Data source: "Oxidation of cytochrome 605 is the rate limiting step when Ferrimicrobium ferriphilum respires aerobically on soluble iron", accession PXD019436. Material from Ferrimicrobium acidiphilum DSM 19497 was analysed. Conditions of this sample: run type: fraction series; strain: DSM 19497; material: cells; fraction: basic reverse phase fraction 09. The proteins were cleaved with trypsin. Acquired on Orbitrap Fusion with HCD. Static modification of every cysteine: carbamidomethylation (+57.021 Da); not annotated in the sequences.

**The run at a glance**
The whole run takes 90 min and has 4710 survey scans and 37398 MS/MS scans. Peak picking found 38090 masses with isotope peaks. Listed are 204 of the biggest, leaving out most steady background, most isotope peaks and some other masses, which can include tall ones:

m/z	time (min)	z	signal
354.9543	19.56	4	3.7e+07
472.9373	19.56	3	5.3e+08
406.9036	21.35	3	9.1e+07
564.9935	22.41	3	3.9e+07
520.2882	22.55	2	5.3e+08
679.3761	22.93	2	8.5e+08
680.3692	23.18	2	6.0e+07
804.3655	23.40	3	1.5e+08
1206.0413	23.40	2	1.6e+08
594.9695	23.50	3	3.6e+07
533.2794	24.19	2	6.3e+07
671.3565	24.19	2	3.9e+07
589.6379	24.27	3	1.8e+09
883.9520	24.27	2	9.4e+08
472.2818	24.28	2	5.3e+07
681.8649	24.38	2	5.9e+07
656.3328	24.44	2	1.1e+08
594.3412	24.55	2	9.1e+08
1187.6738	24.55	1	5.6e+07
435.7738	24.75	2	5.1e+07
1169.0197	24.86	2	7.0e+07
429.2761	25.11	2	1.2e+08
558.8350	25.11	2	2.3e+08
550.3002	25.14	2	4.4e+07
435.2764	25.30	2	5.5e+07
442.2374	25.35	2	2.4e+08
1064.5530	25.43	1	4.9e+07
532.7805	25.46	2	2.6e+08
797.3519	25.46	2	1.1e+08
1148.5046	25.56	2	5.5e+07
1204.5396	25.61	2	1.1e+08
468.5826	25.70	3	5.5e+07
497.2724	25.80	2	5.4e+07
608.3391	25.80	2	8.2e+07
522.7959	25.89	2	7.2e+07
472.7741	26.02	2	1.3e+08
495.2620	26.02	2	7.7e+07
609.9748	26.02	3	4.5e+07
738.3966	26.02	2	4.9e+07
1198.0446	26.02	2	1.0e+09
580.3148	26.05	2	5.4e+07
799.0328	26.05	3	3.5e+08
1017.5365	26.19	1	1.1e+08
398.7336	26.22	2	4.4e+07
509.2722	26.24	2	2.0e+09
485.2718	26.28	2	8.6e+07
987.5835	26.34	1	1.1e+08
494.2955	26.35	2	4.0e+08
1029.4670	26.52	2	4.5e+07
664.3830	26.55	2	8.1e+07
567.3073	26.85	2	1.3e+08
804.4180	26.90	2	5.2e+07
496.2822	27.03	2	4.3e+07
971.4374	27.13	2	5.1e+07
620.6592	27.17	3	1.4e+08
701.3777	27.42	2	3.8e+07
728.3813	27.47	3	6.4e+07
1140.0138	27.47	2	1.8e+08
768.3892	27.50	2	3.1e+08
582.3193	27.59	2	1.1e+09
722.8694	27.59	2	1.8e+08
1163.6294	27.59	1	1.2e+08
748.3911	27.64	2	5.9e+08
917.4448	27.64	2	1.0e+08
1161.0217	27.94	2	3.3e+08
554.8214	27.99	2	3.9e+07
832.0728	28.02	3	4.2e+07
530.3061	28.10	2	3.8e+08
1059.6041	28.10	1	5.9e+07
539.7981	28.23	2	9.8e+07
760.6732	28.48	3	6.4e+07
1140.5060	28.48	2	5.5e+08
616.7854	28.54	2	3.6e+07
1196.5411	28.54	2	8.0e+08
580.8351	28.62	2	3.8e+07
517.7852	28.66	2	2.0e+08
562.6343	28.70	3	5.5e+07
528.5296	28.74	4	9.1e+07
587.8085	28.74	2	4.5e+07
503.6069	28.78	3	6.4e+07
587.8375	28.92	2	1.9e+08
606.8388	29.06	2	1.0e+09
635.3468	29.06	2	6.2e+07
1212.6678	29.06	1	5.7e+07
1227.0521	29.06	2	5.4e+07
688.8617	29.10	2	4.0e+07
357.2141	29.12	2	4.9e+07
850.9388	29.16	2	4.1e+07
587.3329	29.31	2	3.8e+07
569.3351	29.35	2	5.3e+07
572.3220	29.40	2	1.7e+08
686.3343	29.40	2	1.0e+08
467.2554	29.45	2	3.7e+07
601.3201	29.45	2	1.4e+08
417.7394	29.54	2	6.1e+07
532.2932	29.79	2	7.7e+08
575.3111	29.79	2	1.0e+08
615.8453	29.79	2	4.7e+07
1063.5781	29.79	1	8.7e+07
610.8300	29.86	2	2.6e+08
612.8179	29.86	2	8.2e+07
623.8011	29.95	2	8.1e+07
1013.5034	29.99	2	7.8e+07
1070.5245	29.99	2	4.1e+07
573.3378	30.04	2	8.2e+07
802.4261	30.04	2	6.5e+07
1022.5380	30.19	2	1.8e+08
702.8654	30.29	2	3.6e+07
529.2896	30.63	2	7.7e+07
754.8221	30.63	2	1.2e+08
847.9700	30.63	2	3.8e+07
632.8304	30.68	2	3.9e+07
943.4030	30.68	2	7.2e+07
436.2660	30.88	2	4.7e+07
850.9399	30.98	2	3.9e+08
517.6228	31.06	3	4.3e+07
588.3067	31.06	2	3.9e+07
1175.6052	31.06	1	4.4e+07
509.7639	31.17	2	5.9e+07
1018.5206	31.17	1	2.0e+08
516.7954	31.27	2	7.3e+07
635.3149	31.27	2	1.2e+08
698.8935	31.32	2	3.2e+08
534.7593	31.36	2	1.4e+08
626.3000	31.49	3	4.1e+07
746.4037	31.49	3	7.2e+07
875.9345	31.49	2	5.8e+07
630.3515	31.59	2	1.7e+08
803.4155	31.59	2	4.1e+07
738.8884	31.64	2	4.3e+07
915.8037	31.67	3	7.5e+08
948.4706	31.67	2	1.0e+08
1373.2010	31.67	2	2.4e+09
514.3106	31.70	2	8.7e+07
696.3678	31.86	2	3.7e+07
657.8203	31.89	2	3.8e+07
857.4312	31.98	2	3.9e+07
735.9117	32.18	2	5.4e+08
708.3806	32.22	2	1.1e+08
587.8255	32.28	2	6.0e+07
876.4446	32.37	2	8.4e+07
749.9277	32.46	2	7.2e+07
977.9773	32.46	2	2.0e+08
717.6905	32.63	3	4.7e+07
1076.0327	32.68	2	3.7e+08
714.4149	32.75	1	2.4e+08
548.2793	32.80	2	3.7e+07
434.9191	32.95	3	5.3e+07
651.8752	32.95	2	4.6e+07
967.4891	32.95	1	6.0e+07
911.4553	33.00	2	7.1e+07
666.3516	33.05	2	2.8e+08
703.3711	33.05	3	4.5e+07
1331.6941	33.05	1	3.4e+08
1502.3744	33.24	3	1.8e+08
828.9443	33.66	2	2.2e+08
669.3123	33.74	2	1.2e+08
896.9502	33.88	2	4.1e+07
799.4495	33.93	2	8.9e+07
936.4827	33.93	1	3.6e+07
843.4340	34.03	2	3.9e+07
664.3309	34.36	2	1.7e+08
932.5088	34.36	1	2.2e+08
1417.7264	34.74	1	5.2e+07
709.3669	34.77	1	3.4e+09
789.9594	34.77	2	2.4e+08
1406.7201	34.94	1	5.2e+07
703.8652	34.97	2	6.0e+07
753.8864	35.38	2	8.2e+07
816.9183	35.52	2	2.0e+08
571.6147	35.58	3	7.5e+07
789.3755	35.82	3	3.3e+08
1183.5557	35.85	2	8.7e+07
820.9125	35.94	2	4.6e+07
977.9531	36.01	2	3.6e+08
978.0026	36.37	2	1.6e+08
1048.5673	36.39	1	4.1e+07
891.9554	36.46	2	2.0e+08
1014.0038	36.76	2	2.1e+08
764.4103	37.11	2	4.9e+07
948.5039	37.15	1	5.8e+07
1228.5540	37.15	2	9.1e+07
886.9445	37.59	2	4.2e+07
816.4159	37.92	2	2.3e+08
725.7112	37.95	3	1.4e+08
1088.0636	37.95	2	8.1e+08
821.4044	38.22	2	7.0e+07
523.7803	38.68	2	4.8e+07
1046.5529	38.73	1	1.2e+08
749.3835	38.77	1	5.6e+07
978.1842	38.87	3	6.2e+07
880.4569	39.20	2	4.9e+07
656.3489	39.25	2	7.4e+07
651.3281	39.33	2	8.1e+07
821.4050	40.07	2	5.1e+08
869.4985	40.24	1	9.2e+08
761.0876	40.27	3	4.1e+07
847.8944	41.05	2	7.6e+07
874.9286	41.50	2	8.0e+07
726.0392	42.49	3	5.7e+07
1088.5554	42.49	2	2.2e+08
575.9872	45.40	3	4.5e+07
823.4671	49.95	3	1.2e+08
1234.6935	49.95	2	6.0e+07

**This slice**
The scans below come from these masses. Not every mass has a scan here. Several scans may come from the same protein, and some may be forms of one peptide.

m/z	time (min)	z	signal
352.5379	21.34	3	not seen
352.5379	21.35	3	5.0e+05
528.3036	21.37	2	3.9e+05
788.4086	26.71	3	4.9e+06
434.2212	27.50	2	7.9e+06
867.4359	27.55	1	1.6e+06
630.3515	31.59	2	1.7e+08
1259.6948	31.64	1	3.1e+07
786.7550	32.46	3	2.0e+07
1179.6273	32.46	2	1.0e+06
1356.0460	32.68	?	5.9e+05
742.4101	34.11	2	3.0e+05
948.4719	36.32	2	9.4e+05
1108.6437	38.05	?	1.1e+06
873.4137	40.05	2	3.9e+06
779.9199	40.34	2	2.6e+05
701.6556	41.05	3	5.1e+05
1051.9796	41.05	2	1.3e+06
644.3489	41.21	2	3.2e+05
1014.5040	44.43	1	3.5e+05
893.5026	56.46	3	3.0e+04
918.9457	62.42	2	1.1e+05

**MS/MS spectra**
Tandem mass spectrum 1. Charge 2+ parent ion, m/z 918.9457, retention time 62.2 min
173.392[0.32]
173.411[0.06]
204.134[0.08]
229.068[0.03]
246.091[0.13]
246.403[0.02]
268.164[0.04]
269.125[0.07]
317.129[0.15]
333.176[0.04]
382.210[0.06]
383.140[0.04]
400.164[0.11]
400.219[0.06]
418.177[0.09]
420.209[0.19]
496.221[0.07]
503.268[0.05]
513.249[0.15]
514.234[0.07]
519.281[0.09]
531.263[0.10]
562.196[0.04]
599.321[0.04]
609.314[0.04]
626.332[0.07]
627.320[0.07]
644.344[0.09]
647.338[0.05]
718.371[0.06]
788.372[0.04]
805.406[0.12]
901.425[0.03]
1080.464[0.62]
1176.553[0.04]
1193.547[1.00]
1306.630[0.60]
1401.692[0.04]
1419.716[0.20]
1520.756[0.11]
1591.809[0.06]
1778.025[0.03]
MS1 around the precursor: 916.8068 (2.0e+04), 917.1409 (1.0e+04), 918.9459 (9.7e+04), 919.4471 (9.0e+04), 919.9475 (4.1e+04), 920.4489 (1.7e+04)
Proposed peptides: unassigned

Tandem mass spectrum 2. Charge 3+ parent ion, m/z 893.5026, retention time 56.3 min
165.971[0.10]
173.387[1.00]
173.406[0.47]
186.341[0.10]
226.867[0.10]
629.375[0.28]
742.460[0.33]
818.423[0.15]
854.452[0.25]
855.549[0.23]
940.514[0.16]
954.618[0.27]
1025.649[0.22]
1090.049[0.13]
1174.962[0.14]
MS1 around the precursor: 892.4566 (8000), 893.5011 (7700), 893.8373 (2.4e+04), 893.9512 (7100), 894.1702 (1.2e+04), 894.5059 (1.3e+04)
Proposed peptides:
1) VLEAGSLAQAPAIEAMTAVLLNINLR: 60%
2) none of these: 40%
Protein: NADP oxidoreductase coenzyme F420-dependent (FEAC_02600, A0A0D8FX97), if the peptide is right
Explained peaks: 629.375 is y5 | 742.460 is y6 +L | 855.549 is y7 +L | 954.618 is y8 +V | 1025.649 is y9 +A | 940.514 is b10

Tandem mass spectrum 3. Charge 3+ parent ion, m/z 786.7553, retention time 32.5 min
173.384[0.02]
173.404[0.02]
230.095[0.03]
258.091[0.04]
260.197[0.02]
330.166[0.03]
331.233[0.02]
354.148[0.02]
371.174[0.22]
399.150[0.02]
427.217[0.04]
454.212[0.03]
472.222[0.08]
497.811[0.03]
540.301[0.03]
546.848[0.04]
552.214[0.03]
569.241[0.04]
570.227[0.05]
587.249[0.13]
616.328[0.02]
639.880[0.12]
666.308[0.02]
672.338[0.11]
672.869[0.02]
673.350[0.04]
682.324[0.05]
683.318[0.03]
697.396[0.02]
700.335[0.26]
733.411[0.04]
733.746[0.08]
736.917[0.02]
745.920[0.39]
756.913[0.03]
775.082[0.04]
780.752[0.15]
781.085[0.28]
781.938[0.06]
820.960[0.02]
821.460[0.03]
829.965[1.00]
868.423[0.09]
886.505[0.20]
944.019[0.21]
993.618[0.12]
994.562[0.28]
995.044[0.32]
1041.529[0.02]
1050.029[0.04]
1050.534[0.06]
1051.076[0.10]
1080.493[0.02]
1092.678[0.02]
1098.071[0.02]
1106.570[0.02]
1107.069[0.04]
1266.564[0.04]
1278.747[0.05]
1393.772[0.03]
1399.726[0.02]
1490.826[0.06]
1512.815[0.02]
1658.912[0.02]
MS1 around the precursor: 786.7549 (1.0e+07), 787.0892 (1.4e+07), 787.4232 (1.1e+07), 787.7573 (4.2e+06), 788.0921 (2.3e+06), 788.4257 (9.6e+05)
Proposed peptides:
1) CPLTDLPAPN(+0.98)GQ(+0.98)VPQRPALAIK: 98%
Protein: Putative lipoprotein YerB (yerB, A0A0D8FX20)
Explained peaks: 260.197 is y2 +IK | 331.233 is y3 +A | 993.618 is y9 | 1092.678 is y10 +V | 546.848 is y10 2+ | 1278.747 is y12 +GQ(+0.98) | 639.880 is y12 2+ | 1393.772 is y13 +N(+0.98) | 697.396 is y13 2+ | 1490.826 is y14 +P | 745.920 is y14 2+ | 1658.912 is y16 +PA | 829.965 is y16 2+ | 886.505 is y17 2+ +L | 944.019 is y18 2+ +D | 1051.076 is y20 2+ +LT | 733.411 is y21 3+ +P | 258.091 is b2 +CP | 371.174 is b3 +L | 472.222 is b4 +T | 587.249 is b5 +D | 700.335 is b6 +L | 868.423 is b8 +PA | 1080.493 is b10 +PN(+0.98) | 1266.564 is b12 +GQ(+0.98) | 1050.029 is b20 2+ | 1106.570 is b21 2+ +I | 454.212 is b4-H2O | 569.241 is b5-H2O | 682.324 is b6-H2O | 1041.529 is b20-NH3 2+ | 1098.071 is b21-NH3 2+ | 230.095 is a2 | 672.338 is a6 | 780.752 is precursor-H2O 3+ | 781.085 is precursor-NH3 3+ | 330.166 is int. LTD | 399.150 is int. PN(+0.98)GQ(+0.98) | 427.217 is int. PLTD | 540.301 is int. PLTDL | 733.746 is y21 3+ isotope | 1050.534 is b20 2+ isotope | 1107.069 is b21 2+ isotope

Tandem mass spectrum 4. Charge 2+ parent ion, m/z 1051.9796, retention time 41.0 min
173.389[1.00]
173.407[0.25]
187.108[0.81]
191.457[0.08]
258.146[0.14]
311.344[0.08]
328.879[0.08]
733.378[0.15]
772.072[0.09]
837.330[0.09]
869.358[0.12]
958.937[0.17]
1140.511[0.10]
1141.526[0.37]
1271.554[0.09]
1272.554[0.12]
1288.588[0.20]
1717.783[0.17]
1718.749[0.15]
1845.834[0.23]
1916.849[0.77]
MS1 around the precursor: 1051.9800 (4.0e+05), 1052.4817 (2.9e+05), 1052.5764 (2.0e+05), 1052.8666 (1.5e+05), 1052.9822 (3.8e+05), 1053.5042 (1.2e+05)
Proposed peptides:
1) LFTLEEVECIAHCDQAPA: 90%
Protein: NADH-quinone oxidoreductase subunit E (nuoE, A0A0D8FWK8)
Explained peaks: 187.108 is y2 +PA | 258.146 is y3 +A | 869.358 is y8 | 733.378 is b6 | 1717.783 is b14 | 1845.834 is b15 +Q | 1916.849 is b16 +A | 958.937 is b16 2+

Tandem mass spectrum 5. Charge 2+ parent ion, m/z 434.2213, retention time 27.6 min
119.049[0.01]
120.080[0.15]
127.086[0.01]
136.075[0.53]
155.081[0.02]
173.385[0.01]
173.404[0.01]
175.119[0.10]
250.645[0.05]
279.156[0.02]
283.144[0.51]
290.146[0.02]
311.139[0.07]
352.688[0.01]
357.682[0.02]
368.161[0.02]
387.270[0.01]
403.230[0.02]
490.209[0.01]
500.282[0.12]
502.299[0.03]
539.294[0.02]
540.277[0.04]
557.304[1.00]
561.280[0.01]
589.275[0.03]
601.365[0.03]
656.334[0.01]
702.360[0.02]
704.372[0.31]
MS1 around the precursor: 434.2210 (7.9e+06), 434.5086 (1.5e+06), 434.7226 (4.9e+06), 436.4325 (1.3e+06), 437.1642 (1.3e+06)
Proposed peptides:
1) YFGPLDR: 99%
Protein: NADH-quinone oxidoreductase subunit E (nuoE, A0A0D8FWK8)
Explained peaks: 175.119 is y1 +R | 290.146 is y2 +D | 403.230 is y3 +L | 500.282 is y4 +P | 250.645 is y4 2+ | 557.304 is y5 +G | 279.156 is y5 2+ | 704.372 is y6 +F | 352.688 is y6 2+ | 311.139 is b2 +YF | 368.161 is b3 +G | 539.294 is y5-H2O | 540.277 is y5-NH3 | 283.144 is a2 | 127.086 is int. GP-CO | 155.081 is int. GP | 120.080 is imm(F) | 136.075 is imm(Y)

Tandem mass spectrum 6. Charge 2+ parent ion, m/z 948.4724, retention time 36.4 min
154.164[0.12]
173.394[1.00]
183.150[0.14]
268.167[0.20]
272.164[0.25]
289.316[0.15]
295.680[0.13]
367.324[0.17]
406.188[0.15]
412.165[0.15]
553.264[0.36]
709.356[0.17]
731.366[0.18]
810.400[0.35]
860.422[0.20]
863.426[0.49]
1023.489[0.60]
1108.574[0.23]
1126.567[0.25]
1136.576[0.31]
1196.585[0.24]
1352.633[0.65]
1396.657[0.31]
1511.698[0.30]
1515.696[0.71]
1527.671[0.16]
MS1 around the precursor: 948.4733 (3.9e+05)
Proposed peptides:
1) GLPIYSEIYEGSVSEPR: 99%
Protein: Transposase DDE domain protein (FEAC_20200, A0A0D8FSN9)
Explained peaks: 731.366 is y7 | 860.422 is y8 +E | 1023.489 is y9 +Y | 1136.576 is y10 +I | 1352.633 is y12 +SE | 1515.696 is y13 +Y | 863.426 is y15 2+ +PI | 268.167 is b3 +GLP

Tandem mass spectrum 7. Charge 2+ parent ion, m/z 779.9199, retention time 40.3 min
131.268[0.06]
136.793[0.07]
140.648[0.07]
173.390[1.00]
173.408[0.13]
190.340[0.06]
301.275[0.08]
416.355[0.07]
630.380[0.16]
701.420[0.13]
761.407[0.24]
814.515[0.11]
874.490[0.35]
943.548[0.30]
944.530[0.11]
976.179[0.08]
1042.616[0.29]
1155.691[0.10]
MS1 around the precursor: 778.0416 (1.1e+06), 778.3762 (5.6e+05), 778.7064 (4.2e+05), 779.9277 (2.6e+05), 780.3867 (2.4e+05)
Proposed peptides:
1) DNSSLVELAGIEIAK: 90%
Protein: Transposase DDE domain protein (FEAC_20200, A0A0D8FSN9)
Explained peaks: 630.380 is y6 | 701.420 is y7 +A | 814.515 is y8 +L | 943.548 is y9 +E | 1042.616 is y10 +V | 1155.691 is y11 +L

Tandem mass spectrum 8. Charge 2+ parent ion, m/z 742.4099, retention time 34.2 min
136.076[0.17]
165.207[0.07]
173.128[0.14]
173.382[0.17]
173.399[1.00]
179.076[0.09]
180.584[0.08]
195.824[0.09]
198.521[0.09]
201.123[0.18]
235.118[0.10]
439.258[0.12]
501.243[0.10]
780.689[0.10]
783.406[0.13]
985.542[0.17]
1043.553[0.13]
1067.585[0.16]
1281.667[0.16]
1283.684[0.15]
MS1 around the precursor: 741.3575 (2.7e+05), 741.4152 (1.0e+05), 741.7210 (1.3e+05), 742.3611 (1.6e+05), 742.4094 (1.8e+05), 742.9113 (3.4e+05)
Proposed peptides:
1) SLANLSRPVEVDAL: 90%
Protein: NADP oxidoreductase coenzyme F420-dependent (FEAC_02600, A0A0D8FX97)
Explained peaks: 985.542 is y9 | 1283.684 is y12 +ANL | 201.123 is b2 +SL | 1067.585 is b10 | 1281.667 is b12 +VD | 173.128 is a2

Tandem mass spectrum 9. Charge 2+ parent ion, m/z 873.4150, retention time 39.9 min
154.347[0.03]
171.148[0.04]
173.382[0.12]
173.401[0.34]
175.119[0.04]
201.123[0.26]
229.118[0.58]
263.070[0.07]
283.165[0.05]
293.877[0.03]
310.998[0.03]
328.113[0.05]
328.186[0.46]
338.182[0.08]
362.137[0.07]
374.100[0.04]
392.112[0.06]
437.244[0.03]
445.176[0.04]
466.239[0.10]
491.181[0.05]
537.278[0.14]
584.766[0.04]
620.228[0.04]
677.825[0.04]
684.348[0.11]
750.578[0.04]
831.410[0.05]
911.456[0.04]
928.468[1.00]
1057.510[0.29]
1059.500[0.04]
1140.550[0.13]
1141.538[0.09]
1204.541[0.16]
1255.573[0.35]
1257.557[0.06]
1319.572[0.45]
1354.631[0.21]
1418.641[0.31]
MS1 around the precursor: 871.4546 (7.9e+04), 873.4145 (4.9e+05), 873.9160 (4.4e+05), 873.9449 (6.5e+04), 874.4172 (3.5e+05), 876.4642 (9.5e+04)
Proposed peptides:
1) DLVVDM(+15.99)EPFFAQYR: 99%
Protein: Fumarate reductase iron-sulfur subunit (sdhB, A0A0D8FTF3)
Explained peaks: 175.119 is y1 +R | 338.182 is y2 +Y | 466.239 is y3 +Q | 537.278 is y4 +A | 684.348 is y5 +F | 831.410 is y6 +F | 928.468 is y7 +P | 1057.510 is y8 +E | 1204.541 is y9 +M(+15.99) | 1319.572 is y10 +D | 1418.641 is y11 +V | 229.118 is b2 +DL | 328.186 is b3 +V | 1140.550 is y9-CH4SO | 1255.573 is y10-CH4SO | 201.123 is a2 | 263.070 is int. DM(+15.99) | 362.137 is int. VDM(+15.99) | 374.100 is int. DM(+15.99)E-H2O | 392.112 is int. DM(+15.99)E | 491.181 is int. VDM(+15.99)E

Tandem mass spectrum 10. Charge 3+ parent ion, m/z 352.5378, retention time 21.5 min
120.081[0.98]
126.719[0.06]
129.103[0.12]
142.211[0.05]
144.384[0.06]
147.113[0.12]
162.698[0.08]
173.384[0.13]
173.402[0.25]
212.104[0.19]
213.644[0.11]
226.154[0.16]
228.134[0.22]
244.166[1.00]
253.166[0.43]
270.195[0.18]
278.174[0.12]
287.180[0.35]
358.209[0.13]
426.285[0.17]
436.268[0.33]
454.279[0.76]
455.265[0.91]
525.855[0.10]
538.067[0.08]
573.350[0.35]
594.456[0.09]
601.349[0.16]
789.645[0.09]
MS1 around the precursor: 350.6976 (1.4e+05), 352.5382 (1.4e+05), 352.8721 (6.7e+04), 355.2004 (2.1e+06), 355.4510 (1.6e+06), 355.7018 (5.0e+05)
Proposed peptides:
1) LRPSFPNPK: 99%
Protein: RNA-binding protein KhpB (khpB, A0A0D8FT43)
Explained peaks: 147.113 is y1 +K | 244.166 is y2 +P | 358.209 is y3 +N | 455.265 is y4 +P | 228.134 is y4 2+ | 270.195 is b2 +LR | 454.279 is b4 +PS | 601.349 is b5 +F | 129.103 is y1-H2O | 226.154 is y2-H2O | 253.166 is b2-NH3 | 436.268 is b4-H2O | 426.285 is a4 | 573.350 is a5 | 212.104 is int. PN | 120.081 is imm(F)

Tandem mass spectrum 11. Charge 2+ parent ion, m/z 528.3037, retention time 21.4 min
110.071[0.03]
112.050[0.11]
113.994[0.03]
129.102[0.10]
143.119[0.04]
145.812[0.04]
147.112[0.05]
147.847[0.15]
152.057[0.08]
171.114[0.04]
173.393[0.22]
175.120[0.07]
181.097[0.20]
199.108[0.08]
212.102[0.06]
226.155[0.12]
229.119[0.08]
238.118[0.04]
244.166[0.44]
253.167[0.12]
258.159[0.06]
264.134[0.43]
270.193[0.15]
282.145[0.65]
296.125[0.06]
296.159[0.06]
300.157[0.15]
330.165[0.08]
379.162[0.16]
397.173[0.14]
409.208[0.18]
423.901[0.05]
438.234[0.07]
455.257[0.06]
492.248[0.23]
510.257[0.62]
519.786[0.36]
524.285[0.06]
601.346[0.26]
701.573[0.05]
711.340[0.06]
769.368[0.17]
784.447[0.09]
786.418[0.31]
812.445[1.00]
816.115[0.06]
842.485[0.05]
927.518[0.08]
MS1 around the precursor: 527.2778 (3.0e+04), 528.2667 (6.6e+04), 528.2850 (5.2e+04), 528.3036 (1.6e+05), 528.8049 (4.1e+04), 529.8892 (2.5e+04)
The same neutral mass as scan 10, at another charge and at about the same time. The peaks in common include that scan's b2, b5, y1, y2 and y4.
Proposed peptides:
1) LRPSFPNPK: 98%
Protein: RNA-binding protein KhpB (khpB, A0A0D8FT43)
Explained peaks: 147.112 is y1 +K | 244.166 is y2 +P | 455.257 is y4 +PN | 786.418 is y7 +PSF | 270.193 is b2 +LR | 601.346 is b5 +PSF | 812.445 is b7 +PN | 129.102 is y1-H2O | 226.155 is y2-H2O | 438.234 is y4-NH3 | 253.167 is b2-NH3 | 784.447 is a7 | 519.786 is precursor-NH3 2+

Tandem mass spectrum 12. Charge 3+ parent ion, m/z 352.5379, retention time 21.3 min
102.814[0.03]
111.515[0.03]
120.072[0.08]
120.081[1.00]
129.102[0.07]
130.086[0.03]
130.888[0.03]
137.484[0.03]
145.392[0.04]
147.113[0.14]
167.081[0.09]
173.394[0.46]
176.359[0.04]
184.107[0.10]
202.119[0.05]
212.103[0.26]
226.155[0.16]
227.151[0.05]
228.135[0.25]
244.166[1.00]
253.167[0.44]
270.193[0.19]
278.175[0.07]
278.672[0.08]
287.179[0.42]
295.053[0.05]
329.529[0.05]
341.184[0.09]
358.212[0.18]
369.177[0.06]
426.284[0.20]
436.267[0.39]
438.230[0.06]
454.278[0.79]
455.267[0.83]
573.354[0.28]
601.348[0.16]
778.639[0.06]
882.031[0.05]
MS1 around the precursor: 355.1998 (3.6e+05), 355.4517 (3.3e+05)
The same precursor as scan 10 and at about the same time. Recurring here: scan 10's b2, b4, b5, y1, y2, y3, y4 and y4 2+.
Proposed peptides:
1) LRPSFPNPK: 99%
Protein: RNA-binding protein KhpB (khpB, A0A0D8FT43)
Explained peaks: 147.113 is y1 +K | 244.166 is y2 +P | 358.212 is y3 +N | 455.267 is y4 +P | 228.135 is y4 2+ | 270.193 is b2 +LR | 454.278 is b4 +PS | 601.348 is b5 +F | 129.102 is y1-H2O | 130.086 is y1-NH3 | 226.155 is y2-H2O | 341.184 is y3-NH3 | 253.167 is b2-NH3 | 436.267 is b4-H2O | 426.284 is a4 | 573.354 is a5 | 184.107 is int. PN-CO | 212.103 is int. PN | 120.081 is imm(F)

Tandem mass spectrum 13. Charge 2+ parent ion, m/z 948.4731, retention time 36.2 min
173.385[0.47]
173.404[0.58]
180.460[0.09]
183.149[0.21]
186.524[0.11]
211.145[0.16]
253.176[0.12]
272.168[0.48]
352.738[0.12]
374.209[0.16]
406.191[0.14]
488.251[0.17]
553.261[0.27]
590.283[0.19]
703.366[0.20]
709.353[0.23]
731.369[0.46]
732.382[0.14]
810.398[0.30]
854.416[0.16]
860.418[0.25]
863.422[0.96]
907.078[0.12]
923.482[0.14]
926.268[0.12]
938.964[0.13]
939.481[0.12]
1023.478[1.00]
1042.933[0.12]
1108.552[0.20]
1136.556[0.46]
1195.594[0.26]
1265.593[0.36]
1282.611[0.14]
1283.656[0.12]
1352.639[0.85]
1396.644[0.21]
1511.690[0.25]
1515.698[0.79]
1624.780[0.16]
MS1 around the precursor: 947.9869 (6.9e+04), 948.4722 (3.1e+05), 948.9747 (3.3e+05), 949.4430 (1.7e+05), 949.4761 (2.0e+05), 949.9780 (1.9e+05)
Same precursor as scan 6 and at about the same time. Recurring here: scan 6's y7, y8, y9, y10, y12, y13 and y15 2+.
Proposed peptides:
1) GLPIYSEIYEGSVSEPR: 99%
Protein: Transposase DDE domain protein (FEAC_20200, A0A0D8FSN9)
Explained peaks: 488.251 is y4 | 731.369 is y7 +GSV | 860.418 is y8 +E | 1023.478 is y9 +Y | 1136.556 is y10 +I | 1265.593 is y11 +E | 1352.639 is y12 +S | 1515.698 is y13 +Y | 863.422 is y15 2+ +PI | 1624.780 is b15 | 854.416 is y15-H2O 2+ | 939.481 is precursor-H2O 2+ | 183.149 is int. LP-CO | 211.145 is int. LP | 374.209 is int. PIY | 590.283 is int. PIYSE | 703.366 is int. PIYSEI

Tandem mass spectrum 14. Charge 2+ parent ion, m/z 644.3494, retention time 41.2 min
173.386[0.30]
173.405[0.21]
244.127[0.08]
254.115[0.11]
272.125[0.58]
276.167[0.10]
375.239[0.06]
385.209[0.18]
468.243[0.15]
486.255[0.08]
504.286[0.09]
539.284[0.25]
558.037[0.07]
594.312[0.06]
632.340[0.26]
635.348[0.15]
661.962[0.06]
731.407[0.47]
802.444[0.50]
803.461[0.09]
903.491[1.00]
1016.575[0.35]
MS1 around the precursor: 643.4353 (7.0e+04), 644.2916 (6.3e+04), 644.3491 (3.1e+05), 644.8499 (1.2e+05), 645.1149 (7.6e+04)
Proposed peptides:
1) (+27.99)-GSVLTAVQEVTR: 90%
Protein: RNA-binding protein KhpB (khpB, A0A0D8FT43)
Explained peaks: 276.167 is y2 +TR | 375.239 is y3 +V | 632.340 is y5 +QE | 731.407 is y6 +V | 802.444 is y7 +A | 903.491 is y8 +T | 1016.575 is y9 +L | 272.125 is b3 +(+27.99)-GSV | 385.209 is b4 +L | 486.255 is b5 +T | 254.115 is b3-H2O | 468.243 is b5-H2O | 539.284 is b6-H2O | 244.127 is a3 | 635.348 is precursor-H2O 2+

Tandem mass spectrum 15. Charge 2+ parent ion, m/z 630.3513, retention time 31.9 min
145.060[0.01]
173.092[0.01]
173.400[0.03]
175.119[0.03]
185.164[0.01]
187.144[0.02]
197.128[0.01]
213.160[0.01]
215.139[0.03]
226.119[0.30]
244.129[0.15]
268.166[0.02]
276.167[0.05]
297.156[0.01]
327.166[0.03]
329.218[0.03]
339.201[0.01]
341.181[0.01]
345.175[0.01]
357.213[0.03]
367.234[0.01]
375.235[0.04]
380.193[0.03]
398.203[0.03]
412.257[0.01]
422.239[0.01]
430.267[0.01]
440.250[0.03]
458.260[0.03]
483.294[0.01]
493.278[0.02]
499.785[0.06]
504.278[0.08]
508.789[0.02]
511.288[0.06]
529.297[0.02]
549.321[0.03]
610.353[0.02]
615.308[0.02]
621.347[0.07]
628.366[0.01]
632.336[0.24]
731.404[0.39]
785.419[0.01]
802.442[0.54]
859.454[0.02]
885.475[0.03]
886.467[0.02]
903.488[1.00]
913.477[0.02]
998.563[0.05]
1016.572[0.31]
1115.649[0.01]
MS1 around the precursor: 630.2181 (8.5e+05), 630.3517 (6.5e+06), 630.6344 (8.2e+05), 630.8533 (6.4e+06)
Relative to scan 14, the neutral mass is about 28.00 Da lighter. Shared peaks include scan 14's y2, y3, y5, y6, y7, y8 and y9. Moved by the same mass: that scan's b3 to 244.129, b4 to 357.213, b5 to 458.260.
Proposed peptides:
1) GSVLTAVQEVTR: 99%
Protein: RNA-binding protein KhpB (khpB, A0A0D8FT43)
Explained peaks: 175.119 is y1 +R | 276.167 is y2 +T | 375.235 is y3 +V | 504.278 is y4 +E | 632.336 is y5 +Q | 731.404 is y6 +V | 802.442 is y7 +A | 903.488 is y8 +T | 1016.572 is y9 +L | 508.789 is y9 2+ | 1115.649 is y10 +V | 145.060 is b2 +GS | 244.129 is b3 +V | 357.213 is b4 +L | 458.260 is b5 +T | 529.297 is b6 +A | 628.366 is b7 +V | 885.475 is b9 +QE | 615.308 is y5-NH3 | 785.419 is y7-NH3 | 886.467 is y8-NH3 | 998.563 is y9-H2O | 499.785 is y9-H2O 2+ | 549.321 is y10-H2O 2+ | 226.119 is b3-H2O | 339.201 is b4-H2O | 440.250 is b5-H2O | 511.288 is b6-H2O | 610.353 is b7-H2O | 329.218 is a4 | 430.267 is a5 | 621.347 is precursor-H2O 2+ | 173.092 is int. TA | 185.164 is int. VL-CO | 187.144 is int. LT-CO | 197.128 is int. LT-H2O | 213.160 is int. VL | 215.139 is int. LT

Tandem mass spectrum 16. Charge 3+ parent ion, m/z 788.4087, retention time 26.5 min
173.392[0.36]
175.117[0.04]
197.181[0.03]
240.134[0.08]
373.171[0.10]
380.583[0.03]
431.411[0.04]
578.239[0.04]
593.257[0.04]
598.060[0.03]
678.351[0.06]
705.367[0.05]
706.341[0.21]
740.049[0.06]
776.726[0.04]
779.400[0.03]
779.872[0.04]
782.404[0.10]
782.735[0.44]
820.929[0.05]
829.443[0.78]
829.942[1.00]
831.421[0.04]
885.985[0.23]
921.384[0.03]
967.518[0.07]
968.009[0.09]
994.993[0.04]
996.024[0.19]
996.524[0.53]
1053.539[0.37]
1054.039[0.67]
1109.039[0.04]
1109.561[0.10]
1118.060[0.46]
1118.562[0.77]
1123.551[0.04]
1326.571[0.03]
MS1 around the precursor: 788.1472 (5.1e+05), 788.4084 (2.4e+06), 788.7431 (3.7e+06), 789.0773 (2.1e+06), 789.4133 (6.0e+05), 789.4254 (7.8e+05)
Proposed peptides: no confident match

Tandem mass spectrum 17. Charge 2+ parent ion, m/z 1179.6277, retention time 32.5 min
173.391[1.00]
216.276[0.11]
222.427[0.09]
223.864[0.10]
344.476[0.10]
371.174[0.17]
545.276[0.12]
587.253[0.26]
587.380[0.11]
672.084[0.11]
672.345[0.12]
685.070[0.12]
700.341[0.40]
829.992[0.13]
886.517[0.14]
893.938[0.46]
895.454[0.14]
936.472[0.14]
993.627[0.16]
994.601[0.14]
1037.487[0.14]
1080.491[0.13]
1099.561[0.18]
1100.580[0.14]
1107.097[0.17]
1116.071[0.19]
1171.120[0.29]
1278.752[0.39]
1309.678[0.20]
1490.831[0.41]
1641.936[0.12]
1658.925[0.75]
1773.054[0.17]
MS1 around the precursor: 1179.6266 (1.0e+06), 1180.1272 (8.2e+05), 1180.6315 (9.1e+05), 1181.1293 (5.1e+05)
Proposed peptides:
1) CPLTDLPAPN(+0.98)GQVPQ(+0.98)RPALAIK: 45%
2) CPLTDLPAPN(+0.98)GQ(+0.98)VPQRPALAIK: 45%
The site of the modification is ambiguous.
Protein: Putative lipoprotein YerB (yerB, A0A0D8FX20)
Explained peaks under the best match: 994.601 is y9 | 1278.752 is y12 +GQV | 1490.831 is y14 +PN(+0.98) | 1658.925 is y16 +PA | 886.517 is y17 2+ +L | 371.174 is b3 +CPL | 587.253 is b5 +TD | 700.341 is b6 +L | 1080.491 is b10 | 1171.120 is precursor-NH3 2+

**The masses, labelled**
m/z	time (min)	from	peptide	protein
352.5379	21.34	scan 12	LRPSFPNPK	khpB
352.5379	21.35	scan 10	LRPSFPNPK	khpB
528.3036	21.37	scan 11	LRPSFPNPK	khpB
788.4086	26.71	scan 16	unknown	-
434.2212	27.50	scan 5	YFGPLDR	nuoE
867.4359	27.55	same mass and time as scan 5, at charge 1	YFGPLDR	nuoE
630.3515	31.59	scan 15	GSVLTAVQEVTR	khpB
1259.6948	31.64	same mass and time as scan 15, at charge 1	GSVLTAVQEVTR	khpB
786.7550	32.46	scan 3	CPLTDLPAPN(+0.98)GQ(+0.98)VPQRPALAIK	yerB
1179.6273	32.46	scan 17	CPLTDLPAPN(+0.98)GQVPQ(+0.98)RPALAIK (site uncertain)	yerB
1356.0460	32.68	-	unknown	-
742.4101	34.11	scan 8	SLANLSRPVEVDAL	NADP oxidoreductase coenzyme F420-dependent (A0A0D8FX97)
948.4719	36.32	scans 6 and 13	GLPIYSEIYEGSVSEPR	Transposase DDE domain protein (A0A0D8FSN9)
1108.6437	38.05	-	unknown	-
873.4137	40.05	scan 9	DLVVDM(+15.99)EPFFAQYR	sdhB
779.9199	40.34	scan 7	DNSSLVELAGIEIAK	Transposase DDE domain protein (A0A0D8FSN9)
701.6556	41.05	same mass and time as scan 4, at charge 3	LFTLEEVECIAHCDQAPA	nuoE
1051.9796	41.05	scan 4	LFTLEEVECIAHCDQAPA	nuoE
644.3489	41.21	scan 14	(+27.99)-GSVLTAVQEVTR	khpB
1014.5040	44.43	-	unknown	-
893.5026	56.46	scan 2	VLEAGSLAQAPAIEAMTAVLLNINLR (uncertain)	NADP oxidoreductase coenzyme F420-dependent (A0A0D8FX97), if the peptide is right
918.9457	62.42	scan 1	unknown	-

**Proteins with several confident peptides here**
- Scans 4 and 5: 2 peptides of NADH-quinone oxidoreductase subunit E (nuoE, A0A0D8FWK8). These scans cover residues 115-132 and 139-145 of its 195 residues.
- Scans 6, 7 and 13: 2 peptides of Transposase DDE domain protein (FEAC_20200, A0A0D8FSN9). These scans cover residues 174-188 and 271-287 of its 419 residues.
- Scans 10, 11, 12, 14 and 15: 2 peptides of RNA-binding protein KhpB (khpB, A0A0D8FT43). These scans cover residues 55-63 and 178-189 of its 295 residues.